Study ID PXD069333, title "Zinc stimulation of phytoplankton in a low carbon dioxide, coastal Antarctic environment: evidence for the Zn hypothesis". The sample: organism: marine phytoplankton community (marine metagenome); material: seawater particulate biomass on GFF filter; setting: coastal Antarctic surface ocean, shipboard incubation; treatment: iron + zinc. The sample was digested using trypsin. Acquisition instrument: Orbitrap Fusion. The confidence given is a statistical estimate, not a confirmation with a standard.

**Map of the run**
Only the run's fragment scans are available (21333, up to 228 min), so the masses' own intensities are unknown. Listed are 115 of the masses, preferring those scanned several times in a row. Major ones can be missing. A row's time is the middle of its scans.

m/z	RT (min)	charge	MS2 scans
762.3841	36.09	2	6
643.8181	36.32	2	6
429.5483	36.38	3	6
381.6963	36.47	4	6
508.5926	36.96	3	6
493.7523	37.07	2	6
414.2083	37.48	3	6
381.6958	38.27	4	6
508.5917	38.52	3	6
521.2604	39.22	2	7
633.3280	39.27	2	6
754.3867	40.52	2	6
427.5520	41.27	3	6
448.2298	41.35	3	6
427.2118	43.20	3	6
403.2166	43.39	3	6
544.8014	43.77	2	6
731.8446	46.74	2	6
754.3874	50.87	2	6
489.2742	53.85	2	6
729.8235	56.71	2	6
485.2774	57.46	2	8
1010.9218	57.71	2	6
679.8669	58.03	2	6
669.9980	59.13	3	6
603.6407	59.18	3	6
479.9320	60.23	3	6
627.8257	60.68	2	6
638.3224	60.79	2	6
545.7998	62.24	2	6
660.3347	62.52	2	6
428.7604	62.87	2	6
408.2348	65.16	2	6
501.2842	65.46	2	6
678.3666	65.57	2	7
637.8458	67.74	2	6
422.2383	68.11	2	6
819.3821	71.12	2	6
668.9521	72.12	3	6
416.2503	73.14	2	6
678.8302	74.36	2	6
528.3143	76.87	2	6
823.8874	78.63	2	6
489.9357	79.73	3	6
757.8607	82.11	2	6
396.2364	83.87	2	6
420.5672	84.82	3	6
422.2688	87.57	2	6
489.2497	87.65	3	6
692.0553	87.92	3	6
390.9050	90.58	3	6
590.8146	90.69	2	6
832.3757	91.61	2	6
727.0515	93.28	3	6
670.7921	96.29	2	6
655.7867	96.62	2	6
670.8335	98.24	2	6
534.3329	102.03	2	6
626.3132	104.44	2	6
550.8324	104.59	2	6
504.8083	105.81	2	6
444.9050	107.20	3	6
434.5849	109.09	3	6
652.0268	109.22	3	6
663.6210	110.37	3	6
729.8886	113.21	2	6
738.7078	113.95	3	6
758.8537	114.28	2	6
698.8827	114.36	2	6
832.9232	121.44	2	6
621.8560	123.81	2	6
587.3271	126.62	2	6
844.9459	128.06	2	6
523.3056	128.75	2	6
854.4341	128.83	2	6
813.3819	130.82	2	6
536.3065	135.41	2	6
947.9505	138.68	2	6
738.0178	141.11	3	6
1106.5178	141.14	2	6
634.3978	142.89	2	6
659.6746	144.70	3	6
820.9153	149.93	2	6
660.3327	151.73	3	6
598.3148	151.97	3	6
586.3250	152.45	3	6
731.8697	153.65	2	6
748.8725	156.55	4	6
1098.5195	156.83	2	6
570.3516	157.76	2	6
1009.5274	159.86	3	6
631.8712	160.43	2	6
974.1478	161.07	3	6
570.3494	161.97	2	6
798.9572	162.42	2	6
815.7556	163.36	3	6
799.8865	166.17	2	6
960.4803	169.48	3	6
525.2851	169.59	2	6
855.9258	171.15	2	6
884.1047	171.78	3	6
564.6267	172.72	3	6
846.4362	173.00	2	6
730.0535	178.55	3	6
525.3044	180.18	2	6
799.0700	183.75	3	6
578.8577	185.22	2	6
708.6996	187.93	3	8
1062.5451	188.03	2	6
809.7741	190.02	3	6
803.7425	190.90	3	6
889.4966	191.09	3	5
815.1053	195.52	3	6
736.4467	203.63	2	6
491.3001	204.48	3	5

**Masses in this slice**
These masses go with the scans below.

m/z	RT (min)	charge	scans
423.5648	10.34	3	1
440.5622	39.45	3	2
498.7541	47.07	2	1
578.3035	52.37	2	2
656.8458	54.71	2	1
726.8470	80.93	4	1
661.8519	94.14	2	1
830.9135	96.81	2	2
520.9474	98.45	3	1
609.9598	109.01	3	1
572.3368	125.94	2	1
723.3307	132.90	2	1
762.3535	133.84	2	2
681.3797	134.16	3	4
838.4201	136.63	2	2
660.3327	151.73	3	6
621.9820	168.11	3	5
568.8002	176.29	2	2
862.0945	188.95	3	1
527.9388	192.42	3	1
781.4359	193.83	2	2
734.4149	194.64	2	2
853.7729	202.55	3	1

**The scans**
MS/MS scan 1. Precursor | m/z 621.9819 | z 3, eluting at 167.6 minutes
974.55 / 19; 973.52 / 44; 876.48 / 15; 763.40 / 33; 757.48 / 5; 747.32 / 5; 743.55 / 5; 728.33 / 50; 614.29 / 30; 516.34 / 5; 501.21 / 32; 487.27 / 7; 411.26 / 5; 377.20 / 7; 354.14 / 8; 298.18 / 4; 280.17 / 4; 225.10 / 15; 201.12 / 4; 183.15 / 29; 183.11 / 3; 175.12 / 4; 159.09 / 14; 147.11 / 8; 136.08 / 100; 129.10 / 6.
Ion assignments: 147.11: y1, 377.20: y3, 763.40: y6, 876.48: y7, 973.52: y8, 487.27: y8 2+, 225.10: b2, 354.14: b3, 501.21: b4, 614.29: b5, 728.33: b6, 129.10: y1-H2O, 183.11: internal IS-H2O, 201.12: internal IS, 280.17: internal PIS-H2O, 298.18: internal PIS, 411.26: internal PISL, 136.08: imm Y, 159.09: imm W
Peptide candidates: {"HSEFINYPISLWTEK": "near certain, 99%"}

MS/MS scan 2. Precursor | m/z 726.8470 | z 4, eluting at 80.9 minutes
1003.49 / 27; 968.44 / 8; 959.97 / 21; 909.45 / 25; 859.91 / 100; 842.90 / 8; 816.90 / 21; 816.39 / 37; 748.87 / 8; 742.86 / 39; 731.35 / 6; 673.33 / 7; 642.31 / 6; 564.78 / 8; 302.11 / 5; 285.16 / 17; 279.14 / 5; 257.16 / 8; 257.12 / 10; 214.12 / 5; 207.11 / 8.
Ion assignments: 673.33: y6, 742.86: y14 2+, 816.39: y15 2+, 859.91: y16 2+, 909.45: y17 2+, 959.97: y18 2+, 1003.49: y19 2+, 731.35: y20 3+, 285.16: b3, 968.44: b9-H2O, 257.16: a3, 257.12: internal QQ, 302.11: internal DW
Peptide candidates: {"GVQQGQDWSTVSFSNRPQSAASSSHQK": "very likely, 90%"}

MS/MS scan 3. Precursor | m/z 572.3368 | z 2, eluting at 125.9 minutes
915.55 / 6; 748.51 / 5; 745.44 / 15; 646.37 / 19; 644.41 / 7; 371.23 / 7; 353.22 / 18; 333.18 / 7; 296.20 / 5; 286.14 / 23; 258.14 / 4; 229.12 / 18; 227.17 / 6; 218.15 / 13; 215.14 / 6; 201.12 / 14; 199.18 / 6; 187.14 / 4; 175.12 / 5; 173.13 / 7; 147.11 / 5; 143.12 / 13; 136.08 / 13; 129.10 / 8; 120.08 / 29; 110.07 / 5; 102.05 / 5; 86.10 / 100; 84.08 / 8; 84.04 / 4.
Ion assignments: no ion series assigned
Peptide candidates: unidentified

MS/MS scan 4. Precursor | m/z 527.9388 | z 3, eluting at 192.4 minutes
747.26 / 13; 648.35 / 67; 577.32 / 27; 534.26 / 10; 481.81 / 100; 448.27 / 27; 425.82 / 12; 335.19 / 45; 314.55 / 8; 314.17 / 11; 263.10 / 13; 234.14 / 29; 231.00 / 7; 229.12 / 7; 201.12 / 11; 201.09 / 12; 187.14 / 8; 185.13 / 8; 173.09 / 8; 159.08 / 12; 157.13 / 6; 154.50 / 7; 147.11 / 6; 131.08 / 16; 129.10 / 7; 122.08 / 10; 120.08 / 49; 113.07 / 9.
Ion assignments: 147.11: y1, 234.14: y2, 335.19: y3, 448.27: y4, 577.32: y5, 648.35: y6, 159.08: b2, 534.26: b5, 129.10: y1-H2O, 131.08: a2, 157.13: internal IA-CO, 173.09: internal AE-CO, 185.13: internal IA, 201.09: internal AE, 201.12: internal DI-CO, 229.12: internal DI, 263.10: internal FD, 314.17: internal LAE, 120.08: imm F
Peptide candidates: {"GTFDIADTLAEITSK": "near certain, 99%"}

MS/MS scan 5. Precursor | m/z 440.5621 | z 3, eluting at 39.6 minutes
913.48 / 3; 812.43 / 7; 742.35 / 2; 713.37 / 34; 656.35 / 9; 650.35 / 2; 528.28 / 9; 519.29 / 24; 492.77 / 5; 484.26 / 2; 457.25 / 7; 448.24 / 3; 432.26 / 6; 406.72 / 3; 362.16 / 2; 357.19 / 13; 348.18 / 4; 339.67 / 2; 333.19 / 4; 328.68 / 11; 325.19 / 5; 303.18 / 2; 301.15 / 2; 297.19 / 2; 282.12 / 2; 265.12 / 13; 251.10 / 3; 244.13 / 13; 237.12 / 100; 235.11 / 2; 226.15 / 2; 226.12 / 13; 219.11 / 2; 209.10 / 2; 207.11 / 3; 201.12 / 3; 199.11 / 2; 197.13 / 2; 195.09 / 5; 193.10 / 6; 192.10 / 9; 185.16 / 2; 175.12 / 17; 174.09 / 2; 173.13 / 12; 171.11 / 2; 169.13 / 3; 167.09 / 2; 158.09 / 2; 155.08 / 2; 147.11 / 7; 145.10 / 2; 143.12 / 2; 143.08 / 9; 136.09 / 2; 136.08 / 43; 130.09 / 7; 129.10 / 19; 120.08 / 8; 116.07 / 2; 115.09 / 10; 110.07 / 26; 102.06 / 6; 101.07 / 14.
Ion assignments: no ion series assigned
Peptide candidates: unidentified

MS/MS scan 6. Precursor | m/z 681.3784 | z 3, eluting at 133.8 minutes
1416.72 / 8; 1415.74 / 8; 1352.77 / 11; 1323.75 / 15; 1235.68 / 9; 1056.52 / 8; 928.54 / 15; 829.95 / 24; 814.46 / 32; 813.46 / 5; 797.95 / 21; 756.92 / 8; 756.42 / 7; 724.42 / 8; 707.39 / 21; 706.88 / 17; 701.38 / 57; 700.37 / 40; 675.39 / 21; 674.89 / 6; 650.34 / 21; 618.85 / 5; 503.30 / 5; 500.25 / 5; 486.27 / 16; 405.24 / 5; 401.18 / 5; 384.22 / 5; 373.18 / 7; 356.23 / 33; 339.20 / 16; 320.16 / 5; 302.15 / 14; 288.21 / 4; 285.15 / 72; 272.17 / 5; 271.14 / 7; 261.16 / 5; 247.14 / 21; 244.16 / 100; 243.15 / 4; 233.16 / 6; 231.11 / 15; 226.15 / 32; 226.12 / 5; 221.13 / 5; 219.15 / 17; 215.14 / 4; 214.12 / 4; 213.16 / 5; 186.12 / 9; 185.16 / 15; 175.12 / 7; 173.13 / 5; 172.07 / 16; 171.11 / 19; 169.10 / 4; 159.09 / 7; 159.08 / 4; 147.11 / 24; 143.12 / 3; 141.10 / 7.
Ion assignments: 147.11: y1, 244.16: y2, 272.17: y5 2+, 650.34: y12 2+, 706.88: y13 2+, 756.42: y14 2+, 829.95: y15 2+, 171.11: b2, 285.15: b3, 384.22: b4, 226.15: y2-H2O, 1235.68: y12-CH4SO, 674.89: y13-CH4SO 2+, 724.42: y14-CH4SO 2+, 797.95: y15-CH4SO 2+, 143.12: a2, 356.23: a4, 271.14: internal GNV, 707.39: y13 2+ 13C, 756.92: y14 2+ 13C
Peptide candidates: {"LGNVFVIGQGNRPM(+15.99)VSLPK": "near certain, 99%"}

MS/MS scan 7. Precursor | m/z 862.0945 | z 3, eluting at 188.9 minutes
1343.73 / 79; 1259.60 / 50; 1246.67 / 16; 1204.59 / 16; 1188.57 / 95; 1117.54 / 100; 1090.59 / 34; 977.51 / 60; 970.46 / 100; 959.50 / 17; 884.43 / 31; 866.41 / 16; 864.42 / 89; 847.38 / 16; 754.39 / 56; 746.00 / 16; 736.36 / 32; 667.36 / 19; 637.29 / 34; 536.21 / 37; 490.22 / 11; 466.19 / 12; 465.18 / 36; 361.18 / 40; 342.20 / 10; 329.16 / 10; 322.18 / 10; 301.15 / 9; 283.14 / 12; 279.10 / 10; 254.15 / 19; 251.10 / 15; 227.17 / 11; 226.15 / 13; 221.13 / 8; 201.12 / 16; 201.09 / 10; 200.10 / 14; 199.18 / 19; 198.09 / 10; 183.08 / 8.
Ion assignments: 361.18: y3, 490.22: y4, 637.29: y5, 736.36: y6, 864.42: y7, 977.51: y8, 1090.59: y9, 1246.67: y11, 1343.73: y12, 200.10: b2, 301.15: b3, 959.50: y8-H2O, 183.08: b2-NH3, 283.14: b3-H2O, 866.41: b8-H2O, 199.18: internal LI-CO, 227.17: internal LI, 254.15: internal PGV
Peptide candidates: {"AQTFTTYADNQPGVLIQVFEGER": "near certain, 99%"}

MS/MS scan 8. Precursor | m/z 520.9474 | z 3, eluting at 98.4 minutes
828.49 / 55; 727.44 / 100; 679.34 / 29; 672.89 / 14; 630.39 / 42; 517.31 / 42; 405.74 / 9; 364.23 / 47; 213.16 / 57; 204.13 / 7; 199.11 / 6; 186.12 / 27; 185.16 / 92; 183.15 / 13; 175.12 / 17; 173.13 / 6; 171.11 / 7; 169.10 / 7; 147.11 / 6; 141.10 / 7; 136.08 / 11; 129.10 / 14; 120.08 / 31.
Ion assignments: 147.11: y1, 204.13: y2, 517.31: y5, 630.39: y6, 727.44: y7, 364.23: y7 2+, 186.12: y4-NH3 2+, 136.08: imm Y
Peptide candidates: {"IDSNYQLPIELAGK": "very likely, 90%"}

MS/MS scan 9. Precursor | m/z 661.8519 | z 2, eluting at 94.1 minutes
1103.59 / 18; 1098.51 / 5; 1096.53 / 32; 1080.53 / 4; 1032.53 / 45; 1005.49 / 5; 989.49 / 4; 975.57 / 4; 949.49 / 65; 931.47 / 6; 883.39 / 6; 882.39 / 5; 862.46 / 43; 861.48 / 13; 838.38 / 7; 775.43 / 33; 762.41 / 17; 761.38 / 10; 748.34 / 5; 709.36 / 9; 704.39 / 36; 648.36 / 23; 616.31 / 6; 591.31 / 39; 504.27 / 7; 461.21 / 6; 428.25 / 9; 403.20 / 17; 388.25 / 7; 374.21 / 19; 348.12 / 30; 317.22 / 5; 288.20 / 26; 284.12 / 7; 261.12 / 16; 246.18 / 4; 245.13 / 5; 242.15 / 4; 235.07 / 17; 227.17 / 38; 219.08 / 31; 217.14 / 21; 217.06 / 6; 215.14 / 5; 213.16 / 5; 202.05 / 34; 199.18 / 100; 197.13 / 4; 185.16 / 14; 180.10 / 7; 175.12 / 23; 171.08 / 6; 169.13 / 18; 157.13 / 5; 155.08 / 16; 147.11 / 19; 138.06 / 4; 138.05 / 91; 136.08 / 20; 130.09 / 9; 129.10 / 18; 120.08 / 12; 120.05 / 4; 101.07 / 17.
Ion assignments: 175.12: y1, 288.20: y2, 504.27: y4, 591.31: y5, 704.39: y6, 775.43: y7, 862.46: y8, 949.49: y9, 1096.53: y10, 227.17: b2, 374.21: b3, 931.47: y9-H2O, 1032.53: y10-CH4SO, 199.18: a2, 217.06: internal M(+15.99)S-H2O, 235.07: internal M(+15.99)S, 261.12: internal IM(+15.99)
Peptide candidates: {"IIM(+15.99)SSALSSELR": "near certain, 99%"}
Probably co-isolated: AM(+15.99)ELVNPYAAVK, 2+, precursor 661.35. Ions: 147.11: y1, 219.08: b2, 246.18: y2, 317.22: y3, 348.12: b3, 388.25: y4, 461.21: b4, 648.36: y6, 762.41: y7, 861.48: y8

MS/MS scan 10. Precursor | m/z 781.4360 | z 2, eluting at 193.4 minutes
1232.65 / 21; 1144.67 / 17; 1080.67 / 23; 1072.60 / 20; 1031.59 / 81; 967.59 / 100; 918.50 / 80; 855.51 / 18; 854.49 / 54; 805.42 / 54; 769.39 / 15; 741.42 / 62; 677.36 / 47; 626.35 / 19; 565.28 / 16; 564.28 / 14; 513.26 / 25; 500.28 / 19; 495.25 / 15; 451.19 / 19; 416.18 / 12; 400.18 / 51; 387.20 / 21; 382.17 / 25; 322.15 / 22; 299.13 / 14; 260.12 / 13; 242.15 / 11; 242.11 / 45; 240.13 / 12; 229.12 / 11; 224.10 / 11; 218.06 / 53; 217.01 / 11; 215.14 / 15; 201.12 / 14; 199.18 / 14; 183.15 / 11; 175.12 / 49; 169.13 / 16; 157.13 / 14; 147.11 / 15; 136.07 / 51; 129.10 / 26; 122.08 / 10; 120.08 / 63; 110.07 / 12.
Ion assignments: 175.12: y1, 322.15: y2, 451.19: y3, 564.28: y4, 677.36: y5, 805.42: y6, 918.50: y7, 1031.59: y8, 1144.67: y9, 260.12: b3, 387.20: y3-CH4SO, 500.28: y4-CH4SO, 741.42: y6-CH4SO, 967.59: y8-CH4SO, 1080.67: y9-CH4SO, 242.11: b3-H2O, 299.13: b4-H2O, 400.18: b5-H2O, 513.26: b6-H2O, 626.35: b7-H2O, 215.14: internal TI, 242.15: internal LQ
Peptide candidates: {"GTTGTILLQLLEM(+15.99)R": "near certain, 99%"}

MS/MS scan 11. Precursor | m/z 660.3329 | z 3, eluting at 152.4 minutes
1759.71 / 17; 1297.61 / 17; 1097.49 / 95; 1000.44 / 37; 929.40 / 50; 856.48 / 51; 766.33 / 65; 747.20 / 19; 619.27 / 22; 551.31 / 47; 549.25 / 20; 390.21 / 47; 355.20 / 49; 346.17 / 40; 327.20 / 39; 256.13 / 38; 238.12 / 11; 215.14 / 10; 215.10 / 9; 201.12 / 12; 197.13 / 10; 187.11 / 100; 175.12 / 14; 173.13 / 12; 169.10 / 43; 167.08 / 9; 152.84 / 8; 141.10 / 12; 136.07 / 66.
Ion assignments: 175.12: y1, 390.21: y3, 619.27: y5, 766.33: y6, 929.40: y7, 1000.44: y8, 1097.49: y9, 549.25: y9 2+, 1297.61: y11, 215.10: b2, 187.11: a2, 141.10: internal PA-CO, 169.10: internal PA, 173.13: internal TV-CO, 197.13: internal VP, 201.12: internal TV, 215.14: internal IT, 238.12: internal PSA-H2O, 256.13: internal PSA, 355.20: internal VPSA, 136.07: imm Y
Peptide candidates: {"DVPSAVITVPAYFNDSQR": "near certain, 99%"}

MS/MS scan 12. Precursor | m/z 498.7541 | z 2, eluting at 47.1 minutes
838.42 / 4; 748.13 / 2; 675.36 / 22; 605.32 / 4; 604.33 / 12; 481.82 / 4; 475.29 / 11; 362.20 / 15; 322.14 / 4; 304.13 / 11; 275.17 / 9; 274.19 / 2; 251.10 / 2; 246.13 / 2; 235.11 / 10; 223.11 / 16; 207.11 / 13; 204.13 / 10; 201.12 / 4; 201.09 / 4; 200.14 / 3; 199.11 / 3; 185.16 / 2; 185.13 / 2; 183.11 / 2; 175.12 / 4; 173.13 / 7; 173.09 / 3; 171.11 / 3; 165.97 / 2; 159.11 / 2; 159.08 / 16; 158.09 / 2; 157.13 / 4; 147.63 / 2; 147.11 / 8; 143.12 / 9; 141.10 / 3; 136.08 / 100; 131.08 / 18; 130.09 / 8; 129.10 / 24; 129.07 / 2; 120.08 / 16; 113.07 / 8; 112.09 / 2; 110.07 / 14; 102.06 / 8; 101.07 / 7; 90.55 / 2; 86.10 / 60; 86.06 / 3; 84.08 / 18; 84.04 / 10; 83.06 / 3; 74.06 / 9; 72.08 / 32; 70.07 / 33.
Ion assignments: 147.11: y1, 204.13: y2, 275.17: y3, 362.20: y4, 475.29: y5, 604.33: y6, 675.36: y7, 235.11: b2, 322.14: b3, 129.10: y1-H2O, 130.09: y1-NH3, 304.13: b3-H2O, 207.11: a2, 101.07: internal AG-CO, 129.07: internal AG, 131.08: internal SA-CO, 159.08: internal SA, 173.09: internal AE-CO, 173.13: internal LS-CO, 183.11: internal LS-H2O, 201.09: internal AE, 201.12: internal LS, 223.11: internal YS-CO, 251.10: internal YS, 84.04: imm E-H2O, 84.08: imm K-NH3, 86.10: imm L/I, 102.06: imm E, 136.08: imm Y
Peptide candidates: {"AYSAELSAGK": "near certain, 99%"}

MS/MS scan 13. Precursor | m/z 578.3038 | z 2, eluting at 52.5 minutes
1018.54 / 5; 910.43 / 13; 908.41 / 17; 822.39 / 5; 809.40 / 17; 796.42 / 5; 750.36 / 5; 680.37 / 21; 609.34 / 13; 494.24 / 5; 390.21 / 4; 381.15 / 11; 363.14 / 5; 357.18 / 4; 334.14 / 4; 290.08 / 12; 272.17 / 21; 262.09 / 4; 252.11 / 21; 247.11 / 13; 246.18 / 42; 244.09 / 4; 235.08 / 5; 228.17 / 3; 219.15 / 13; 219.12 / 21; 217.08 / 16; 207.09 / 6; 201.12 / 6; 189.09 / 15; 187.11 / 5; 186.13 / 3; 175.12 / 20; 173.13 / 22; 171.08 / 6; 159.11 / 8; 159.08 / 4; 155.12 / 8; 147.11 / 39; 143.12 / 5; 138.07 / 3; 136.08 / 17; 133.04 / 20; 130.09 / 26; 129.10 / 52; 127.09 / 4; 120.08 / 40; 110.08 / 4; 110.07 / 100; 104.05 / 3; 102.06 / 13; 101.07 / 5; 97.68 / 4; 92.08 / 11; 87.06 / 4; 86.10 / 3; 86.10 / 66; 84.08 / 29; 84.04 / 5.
Ion assignments: 147.11: y1, 246.18: y2, 1018.54: y9, 252.11: b2, 381.15: b3, 494.24: b4, 910.43: b8, 129.10: y1-H2O, 130.09: y1-NH3, 228.17: y2-H2O, 235.08: b2-NH3, 363.14: b3-H2O, 357.18: internal NEI, 84.04: imm E-H2O, 84.08: imm K-NH3, 86.10: imm L/I, 87.06: imm N, 102.06: imm E, 110.07: imm H
Peptide candidates: {"HNEISTLDVK": "near certain, 99%"}

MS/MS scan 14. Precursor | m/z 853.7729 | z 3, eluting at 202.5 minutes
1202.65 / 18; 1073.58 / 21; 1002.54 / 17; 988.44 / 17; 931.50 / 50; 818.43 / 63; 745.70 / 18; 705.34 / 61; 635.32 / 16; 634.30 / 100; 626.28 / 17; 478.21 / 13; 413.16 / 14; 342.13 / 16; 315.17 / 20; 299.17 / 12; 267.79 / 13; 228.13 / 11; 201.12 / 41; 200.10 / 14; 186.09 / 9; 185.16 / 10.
Ion assignments: 478.21: y4, 634.30: y6, 705.34: y7, 818.43: y8, 931.50: y9, 1002.54: y10, 1073.58: y11, 201.12: b2, 315.17: b3, 200.10: internal QA, 228.13: internal IN, 299.17: internal AVQ, 342.13: internal PDE, 413.16: internal PDEA
Peptide candidates: {"SINPDEAVAYGAAVQAAILAGVDSEK": "very likely, 90%"}

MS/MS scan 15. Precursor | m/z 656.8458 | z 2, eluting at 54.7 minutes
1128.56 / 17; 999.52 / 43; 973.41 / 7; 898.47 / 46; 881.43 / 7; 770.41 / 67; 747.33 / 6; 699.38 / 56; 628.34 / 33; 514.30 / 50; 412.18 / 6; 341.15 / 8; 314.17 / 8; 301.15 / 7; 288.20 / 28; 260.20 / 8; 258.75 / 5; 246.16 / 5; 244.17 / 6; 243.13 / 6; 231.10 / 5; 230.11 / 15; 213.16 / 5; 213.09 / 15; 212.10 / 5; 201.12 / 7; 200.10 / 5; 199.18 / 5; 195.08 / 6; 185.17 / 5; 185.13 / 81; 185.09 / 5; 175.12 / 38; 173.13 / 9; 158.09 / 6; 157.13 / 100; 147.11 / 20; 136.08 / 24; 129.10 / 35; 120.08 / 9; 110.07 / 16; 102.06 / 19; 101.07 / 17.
Ion assignments: 175.12: y1, 288.20: y2, 514.30: y4, 628.34: y5, 699.38: y6, 770.41: y7, 898.47: y8, 999.52: y9, 1128.56: y10, 185.13: b2, 314.17: b3, 158.09: y1-NH3, 157.13: a2, 200.10: internal QA, 212.10: internal NP, 213.09: internal ET-H2O, 230.11: internal TQ, 231.10: internal ET, 243.13: internal LE, 301.15: internal TQA, 341.15: internal NPE, 412.18: internal ANPE, 101.07: imm Q, 102.06: imm E
Peptide candidates: {"ALETQAANPEIR": "near certain, 99%"}

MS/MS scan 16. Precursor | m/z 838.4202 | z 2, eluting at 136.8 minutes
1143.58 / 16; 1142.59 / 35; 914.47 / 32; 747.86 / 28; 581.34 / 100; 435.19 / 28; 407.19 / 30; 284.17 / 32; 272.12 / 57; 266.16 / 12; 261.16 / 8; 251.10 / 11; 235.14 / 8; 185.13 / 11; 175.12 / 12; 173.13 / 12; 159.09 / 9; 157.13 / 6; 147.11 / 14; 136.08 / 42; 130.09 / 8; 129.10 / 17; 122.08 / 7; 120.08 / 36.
Ion assignments: no ion series assigned
Peptide candidates: no peptide assigned

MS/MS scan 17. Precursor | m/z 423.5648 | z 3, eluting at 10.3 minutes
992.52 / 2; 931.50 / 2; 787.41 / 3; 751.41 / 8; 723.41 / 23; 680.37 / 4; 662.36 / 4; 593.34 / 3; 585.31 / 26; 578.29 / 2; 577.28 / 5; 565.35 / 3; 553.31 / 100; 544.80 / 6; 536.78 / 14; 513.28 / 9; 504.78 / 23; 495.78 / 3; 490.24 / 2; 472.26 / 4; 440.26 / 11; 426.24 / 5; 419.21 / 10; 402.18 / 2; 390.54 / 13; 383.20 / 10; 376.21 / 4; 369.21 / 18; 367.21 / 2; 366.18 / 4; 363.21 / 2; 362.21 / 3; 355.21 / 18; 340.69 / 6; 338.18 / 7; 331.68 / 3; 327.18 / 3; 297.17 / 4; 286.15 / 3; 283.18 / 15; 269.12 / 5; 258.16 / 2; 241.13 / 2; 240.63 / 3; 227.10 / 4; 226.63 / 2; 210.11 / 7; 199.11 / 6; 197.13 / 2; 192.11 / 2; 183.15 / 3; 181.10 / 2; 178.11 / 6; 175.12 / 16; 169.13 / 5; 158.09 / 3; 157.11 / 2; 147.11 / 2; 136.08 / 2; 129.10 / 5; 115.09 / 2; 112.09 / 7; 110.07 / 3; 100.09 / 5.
Ion assignments: 175.12: y1, 419.21: y3, 210.11: y3 2+, 490.24: y4, 577.28: y5, 787.41: y7, 472.26: y8 2+, 536.78: y9 2+, 585.31: y10 2+, 390.54: y10 3+, 197.13: b2, 157.11: y1-H2O, 158.09: y1-NH3, 258.16: y2-CH4SO, 355.21: y3-CH4SO, 402.18: y3-NH3, 178.11: y3-CH4SO 2+, 426.24: y4-CH4SO, 513.28: y5-CH4SO, 723.41: y7-CH4SO, 440.26: y8-CH4SO 2+, 504.78: y9-CH4SO 2+, 553.31: y10-CH4SO 2+, 169.13: a2, 383.20: internal PER, 593.34: internal PERPI, 680.37: internal PERPIS, 112.09: imm R-NH3
Peptide candidates: {"VPERPISAPM(+15.99)R": "near certain, 99%"}

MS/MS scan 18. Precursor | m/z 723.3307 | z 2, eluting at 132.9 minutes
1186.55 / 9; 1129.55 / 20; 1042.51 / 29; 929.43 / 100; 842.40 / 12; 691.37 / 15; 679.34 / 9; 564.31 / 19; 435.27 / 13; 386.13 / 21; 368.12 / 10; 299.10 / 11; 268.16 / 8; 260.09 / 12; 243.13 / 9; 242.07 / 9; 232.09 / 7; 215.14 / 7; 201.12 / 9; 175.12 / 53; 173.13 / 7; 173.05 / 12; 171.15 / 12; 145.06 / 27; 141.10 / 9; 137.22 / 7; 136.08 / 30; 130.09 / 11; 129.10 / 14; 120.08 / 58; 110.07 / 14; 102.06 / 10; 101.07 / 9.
Ion assignments: 175.12: y1, 435.27: y3, 564.31: y4, 679.34: y5, 842.40: y6, 929.43: y7, 1129.55: y9, 173.05: b2, 260.09: b3, 242.07: b3-H2O, 299.10: b4-H2O, 145.06: a2, 232.09: a3, 173.13: internal TV-CO, 201.12: internal TV, 102.06: imm E, 120.08: imm F, 136.08: imm Y
Peptide candidates: {"DGSGTVSYDEFIR": "near certain, 99%"}

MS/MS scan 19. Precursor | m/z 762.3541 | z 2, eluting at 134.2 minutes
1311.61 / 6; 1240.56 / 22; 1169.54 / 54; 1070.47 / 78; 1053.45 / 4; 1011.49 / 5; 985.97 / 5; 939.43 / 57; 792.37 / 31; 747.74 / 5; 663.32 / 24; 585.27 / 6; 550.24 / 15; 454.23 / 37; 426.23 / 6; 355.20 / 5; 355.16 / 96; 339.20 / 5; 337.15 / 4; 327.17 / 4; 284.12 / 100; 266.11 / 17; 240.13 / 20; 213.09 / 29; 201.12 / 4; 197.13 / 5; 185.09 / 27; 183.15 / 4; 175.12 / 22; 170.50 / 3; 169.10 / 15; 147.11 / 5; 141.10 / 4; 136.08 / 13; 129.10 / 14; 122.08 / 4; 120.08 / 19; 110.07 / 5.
Ion assignments: 175.12: y1, 550.24: y4, 663.32: y5, 792.37: y6, 939.43: y7, 1070.47: y8, 1169.54: y9, 1240.56: y10, 1311.61: y11, 213.09: b2, 284.12: b3, 355.16: b4, 454.23: b5, 585.27: b6, 1053.45: y8-NH3, 266.11: b3-H2O, 337.15: b4-H2O, 185.09: a2, 327.17: a4, 426.23: a5, 141.10: internal PA-CO, 169.10: internal PA, 240.13: internal PAA, 339.20: internal PAAV, 120.08: imm F
Peptide candidates: {"DPAAVMFEINSC(+71.04)R": "likely, 70%"}

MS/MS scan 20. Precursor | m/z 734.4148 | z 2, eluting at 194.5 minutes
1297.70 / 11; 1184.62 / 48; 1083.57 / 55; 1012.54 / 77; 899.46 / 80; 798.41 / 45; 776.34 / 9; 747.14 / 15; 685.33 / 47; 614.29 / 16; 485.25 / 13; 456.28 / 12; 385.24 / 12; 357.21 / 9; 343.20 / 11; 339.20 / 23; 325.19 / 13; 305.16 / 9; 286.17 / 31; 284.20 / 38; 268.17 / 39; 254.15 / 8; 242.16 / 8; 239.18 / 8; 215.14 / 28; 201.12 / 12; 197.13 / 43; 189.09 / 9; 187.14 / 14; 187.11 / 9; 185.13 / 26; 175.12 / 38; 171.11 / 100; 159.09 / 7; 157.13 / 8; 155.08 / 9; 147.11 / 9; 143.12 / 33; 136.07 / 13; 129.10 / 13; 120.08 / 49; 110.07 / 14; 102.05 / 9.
Ion assignments: 175.12: y1, 485.25: y3, 614.29: y4, 685.33: y5, 798.41: y6, 899.46: y7, 1012.54: y8, 1083.57: y9, 1184.62: y10, 1297.70: y11, 171.11: b2, 284.20: b3, 385.24: b4, 456.28: b5, 305.16: y2-NH3, 143.12: a2, 157.13: internal AL-CO, 185.13: internal AL, 187.14: internal LT-CO, 197.13: internal LT-H2O, 215.14: internal LT, 268.17: internal ALT-H2O, 286.17: internal ALT, 357.21: internal ALTA, 102.05: imm E, 120.08: imm F, 136.07: imm Y
Peptide candidates: {"VALTALTIAEYFR": "near certain, 99%"}

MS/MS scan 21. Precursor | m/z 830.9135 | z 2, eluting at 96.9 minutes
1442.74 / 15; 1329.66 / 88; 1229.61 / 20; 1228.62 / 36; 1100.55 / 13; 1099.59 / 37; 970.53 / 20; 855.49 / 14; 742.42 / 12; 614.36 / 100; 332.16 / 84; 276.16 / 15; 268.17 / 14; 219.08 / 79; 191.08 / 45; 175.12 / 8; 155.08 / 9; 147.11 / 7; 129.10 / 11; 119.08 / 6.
Ion assignments: 175.12: y1, 276.16: y2, 614.36: y5, 742.42: y6, 855.49: y7, 970.53: y8, 1228.62: y10, 1329.66: y11, 1442.74: y12, 219.08: b2, 332.16: b3, 155.08: b2-CH4SO, 268.17: b3-CH4SO, 191.08: a2
Peptide candidates: {"M(+15.99)ALTEEDIQPQLTR": "near certain, 99%"}

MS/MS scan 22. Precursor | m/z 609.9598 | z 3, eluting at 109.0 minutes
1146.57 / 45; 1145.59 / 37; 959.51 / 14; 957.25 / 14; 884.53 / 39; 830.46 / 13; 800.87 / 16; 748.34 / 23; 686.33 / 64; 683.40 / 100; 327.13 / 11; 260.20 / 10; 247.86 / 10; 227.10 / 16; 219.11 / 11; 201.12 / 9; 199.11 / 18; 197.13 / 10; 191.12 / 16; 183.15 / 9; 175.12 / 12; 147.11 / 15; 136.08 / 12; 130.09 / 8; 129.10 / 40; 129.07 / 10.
Ion assignments: 147.11: y1, 683.40: y5, 830.46: y6, 959.51: y7, 1145.59: y9, 686.33: y11 2+, 800.87: y14 2+, 129.07: b2, 129.10: y1-H2O, 130.09: y1-NH3, 199.11: internal PE-CO, 227.10: internal PE, 327.13: internal GGDP
Peptide candidates: {"GAVGGDPEGEEFPWRPK": "near certain, 99%"}

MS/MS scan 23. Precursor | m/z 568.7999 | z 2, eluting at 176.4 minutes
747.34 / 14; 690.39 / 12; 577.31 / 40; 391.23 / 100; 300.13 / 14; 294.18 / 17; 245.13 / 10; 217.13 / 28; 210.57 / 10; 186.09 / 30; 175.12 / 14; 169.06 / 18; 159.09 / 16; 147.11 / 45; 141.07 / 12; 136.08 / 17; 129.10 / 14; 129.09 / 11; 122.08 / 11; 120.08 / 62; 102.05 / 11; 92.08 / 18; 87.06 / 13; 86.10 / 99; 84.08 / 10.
Ion assignments: 147.11: y1, 294.18: y2, 391.23: y3, 577.31: y4, 186.09: b2, 300.13: b3, 129.10: y1-H2O, 169.06: b2-NH3, 217.13: internal PF-CO, 245.13: internal PF, 84.08: imm K-NH3, 86.10: imm L/I, 87.06: imm N, 120.08: imm F, 159.09: imm W
Peptide candidates: {"ANNFLWPFK": "near certain, 99%"}

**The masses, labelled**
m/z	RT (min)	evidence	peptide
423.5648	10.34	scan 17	VPERPISAPM(+15.99)R
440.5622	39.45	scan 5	no label
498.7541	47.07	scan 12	AYSAELSAGK
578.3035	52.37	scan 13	HNEISTLDVK
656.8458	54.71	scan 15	ALETQAANPEIR
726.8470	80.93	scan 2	GVQQGQDWSTVSFSNRPQSAASSSHQK
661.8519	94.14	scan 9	IIM(+15.99)SSALSSELR
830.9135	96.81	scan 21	M(+15.99)ALTEEDIQPQLTR
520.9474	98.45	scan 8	IDSNYQLPIELAGK
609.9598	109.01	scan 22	GAVGGDPEGEEFPWRPK
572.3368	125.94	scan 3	no label
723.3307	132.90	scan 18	DGSGTVSYDEFIR
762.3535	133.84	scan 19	DPAAVMFEINSC(+71.04)R (uncertain)
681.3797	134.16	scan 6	LGNVFVIGQGNRPM(+15.99)VSLPK
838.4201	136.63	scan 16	no label
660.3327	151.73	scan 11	DVPSAVITVPAYFNDSQR
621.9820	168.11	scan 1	HSEFINYPISLWTEK
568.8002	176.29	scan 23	ANNFLWPFK
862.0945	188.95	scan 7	AQTFTTYADNQPGVLIQVFEGER
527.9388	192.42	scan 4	GTFDIADTLAEITSK
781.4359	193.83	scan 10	GTTGTILLQLLEM(+15.99)R
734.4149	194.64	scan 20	VALTALTIAEYFR
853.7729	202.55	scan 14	SINPDEAVAYGAAVQAAILAGVDSEK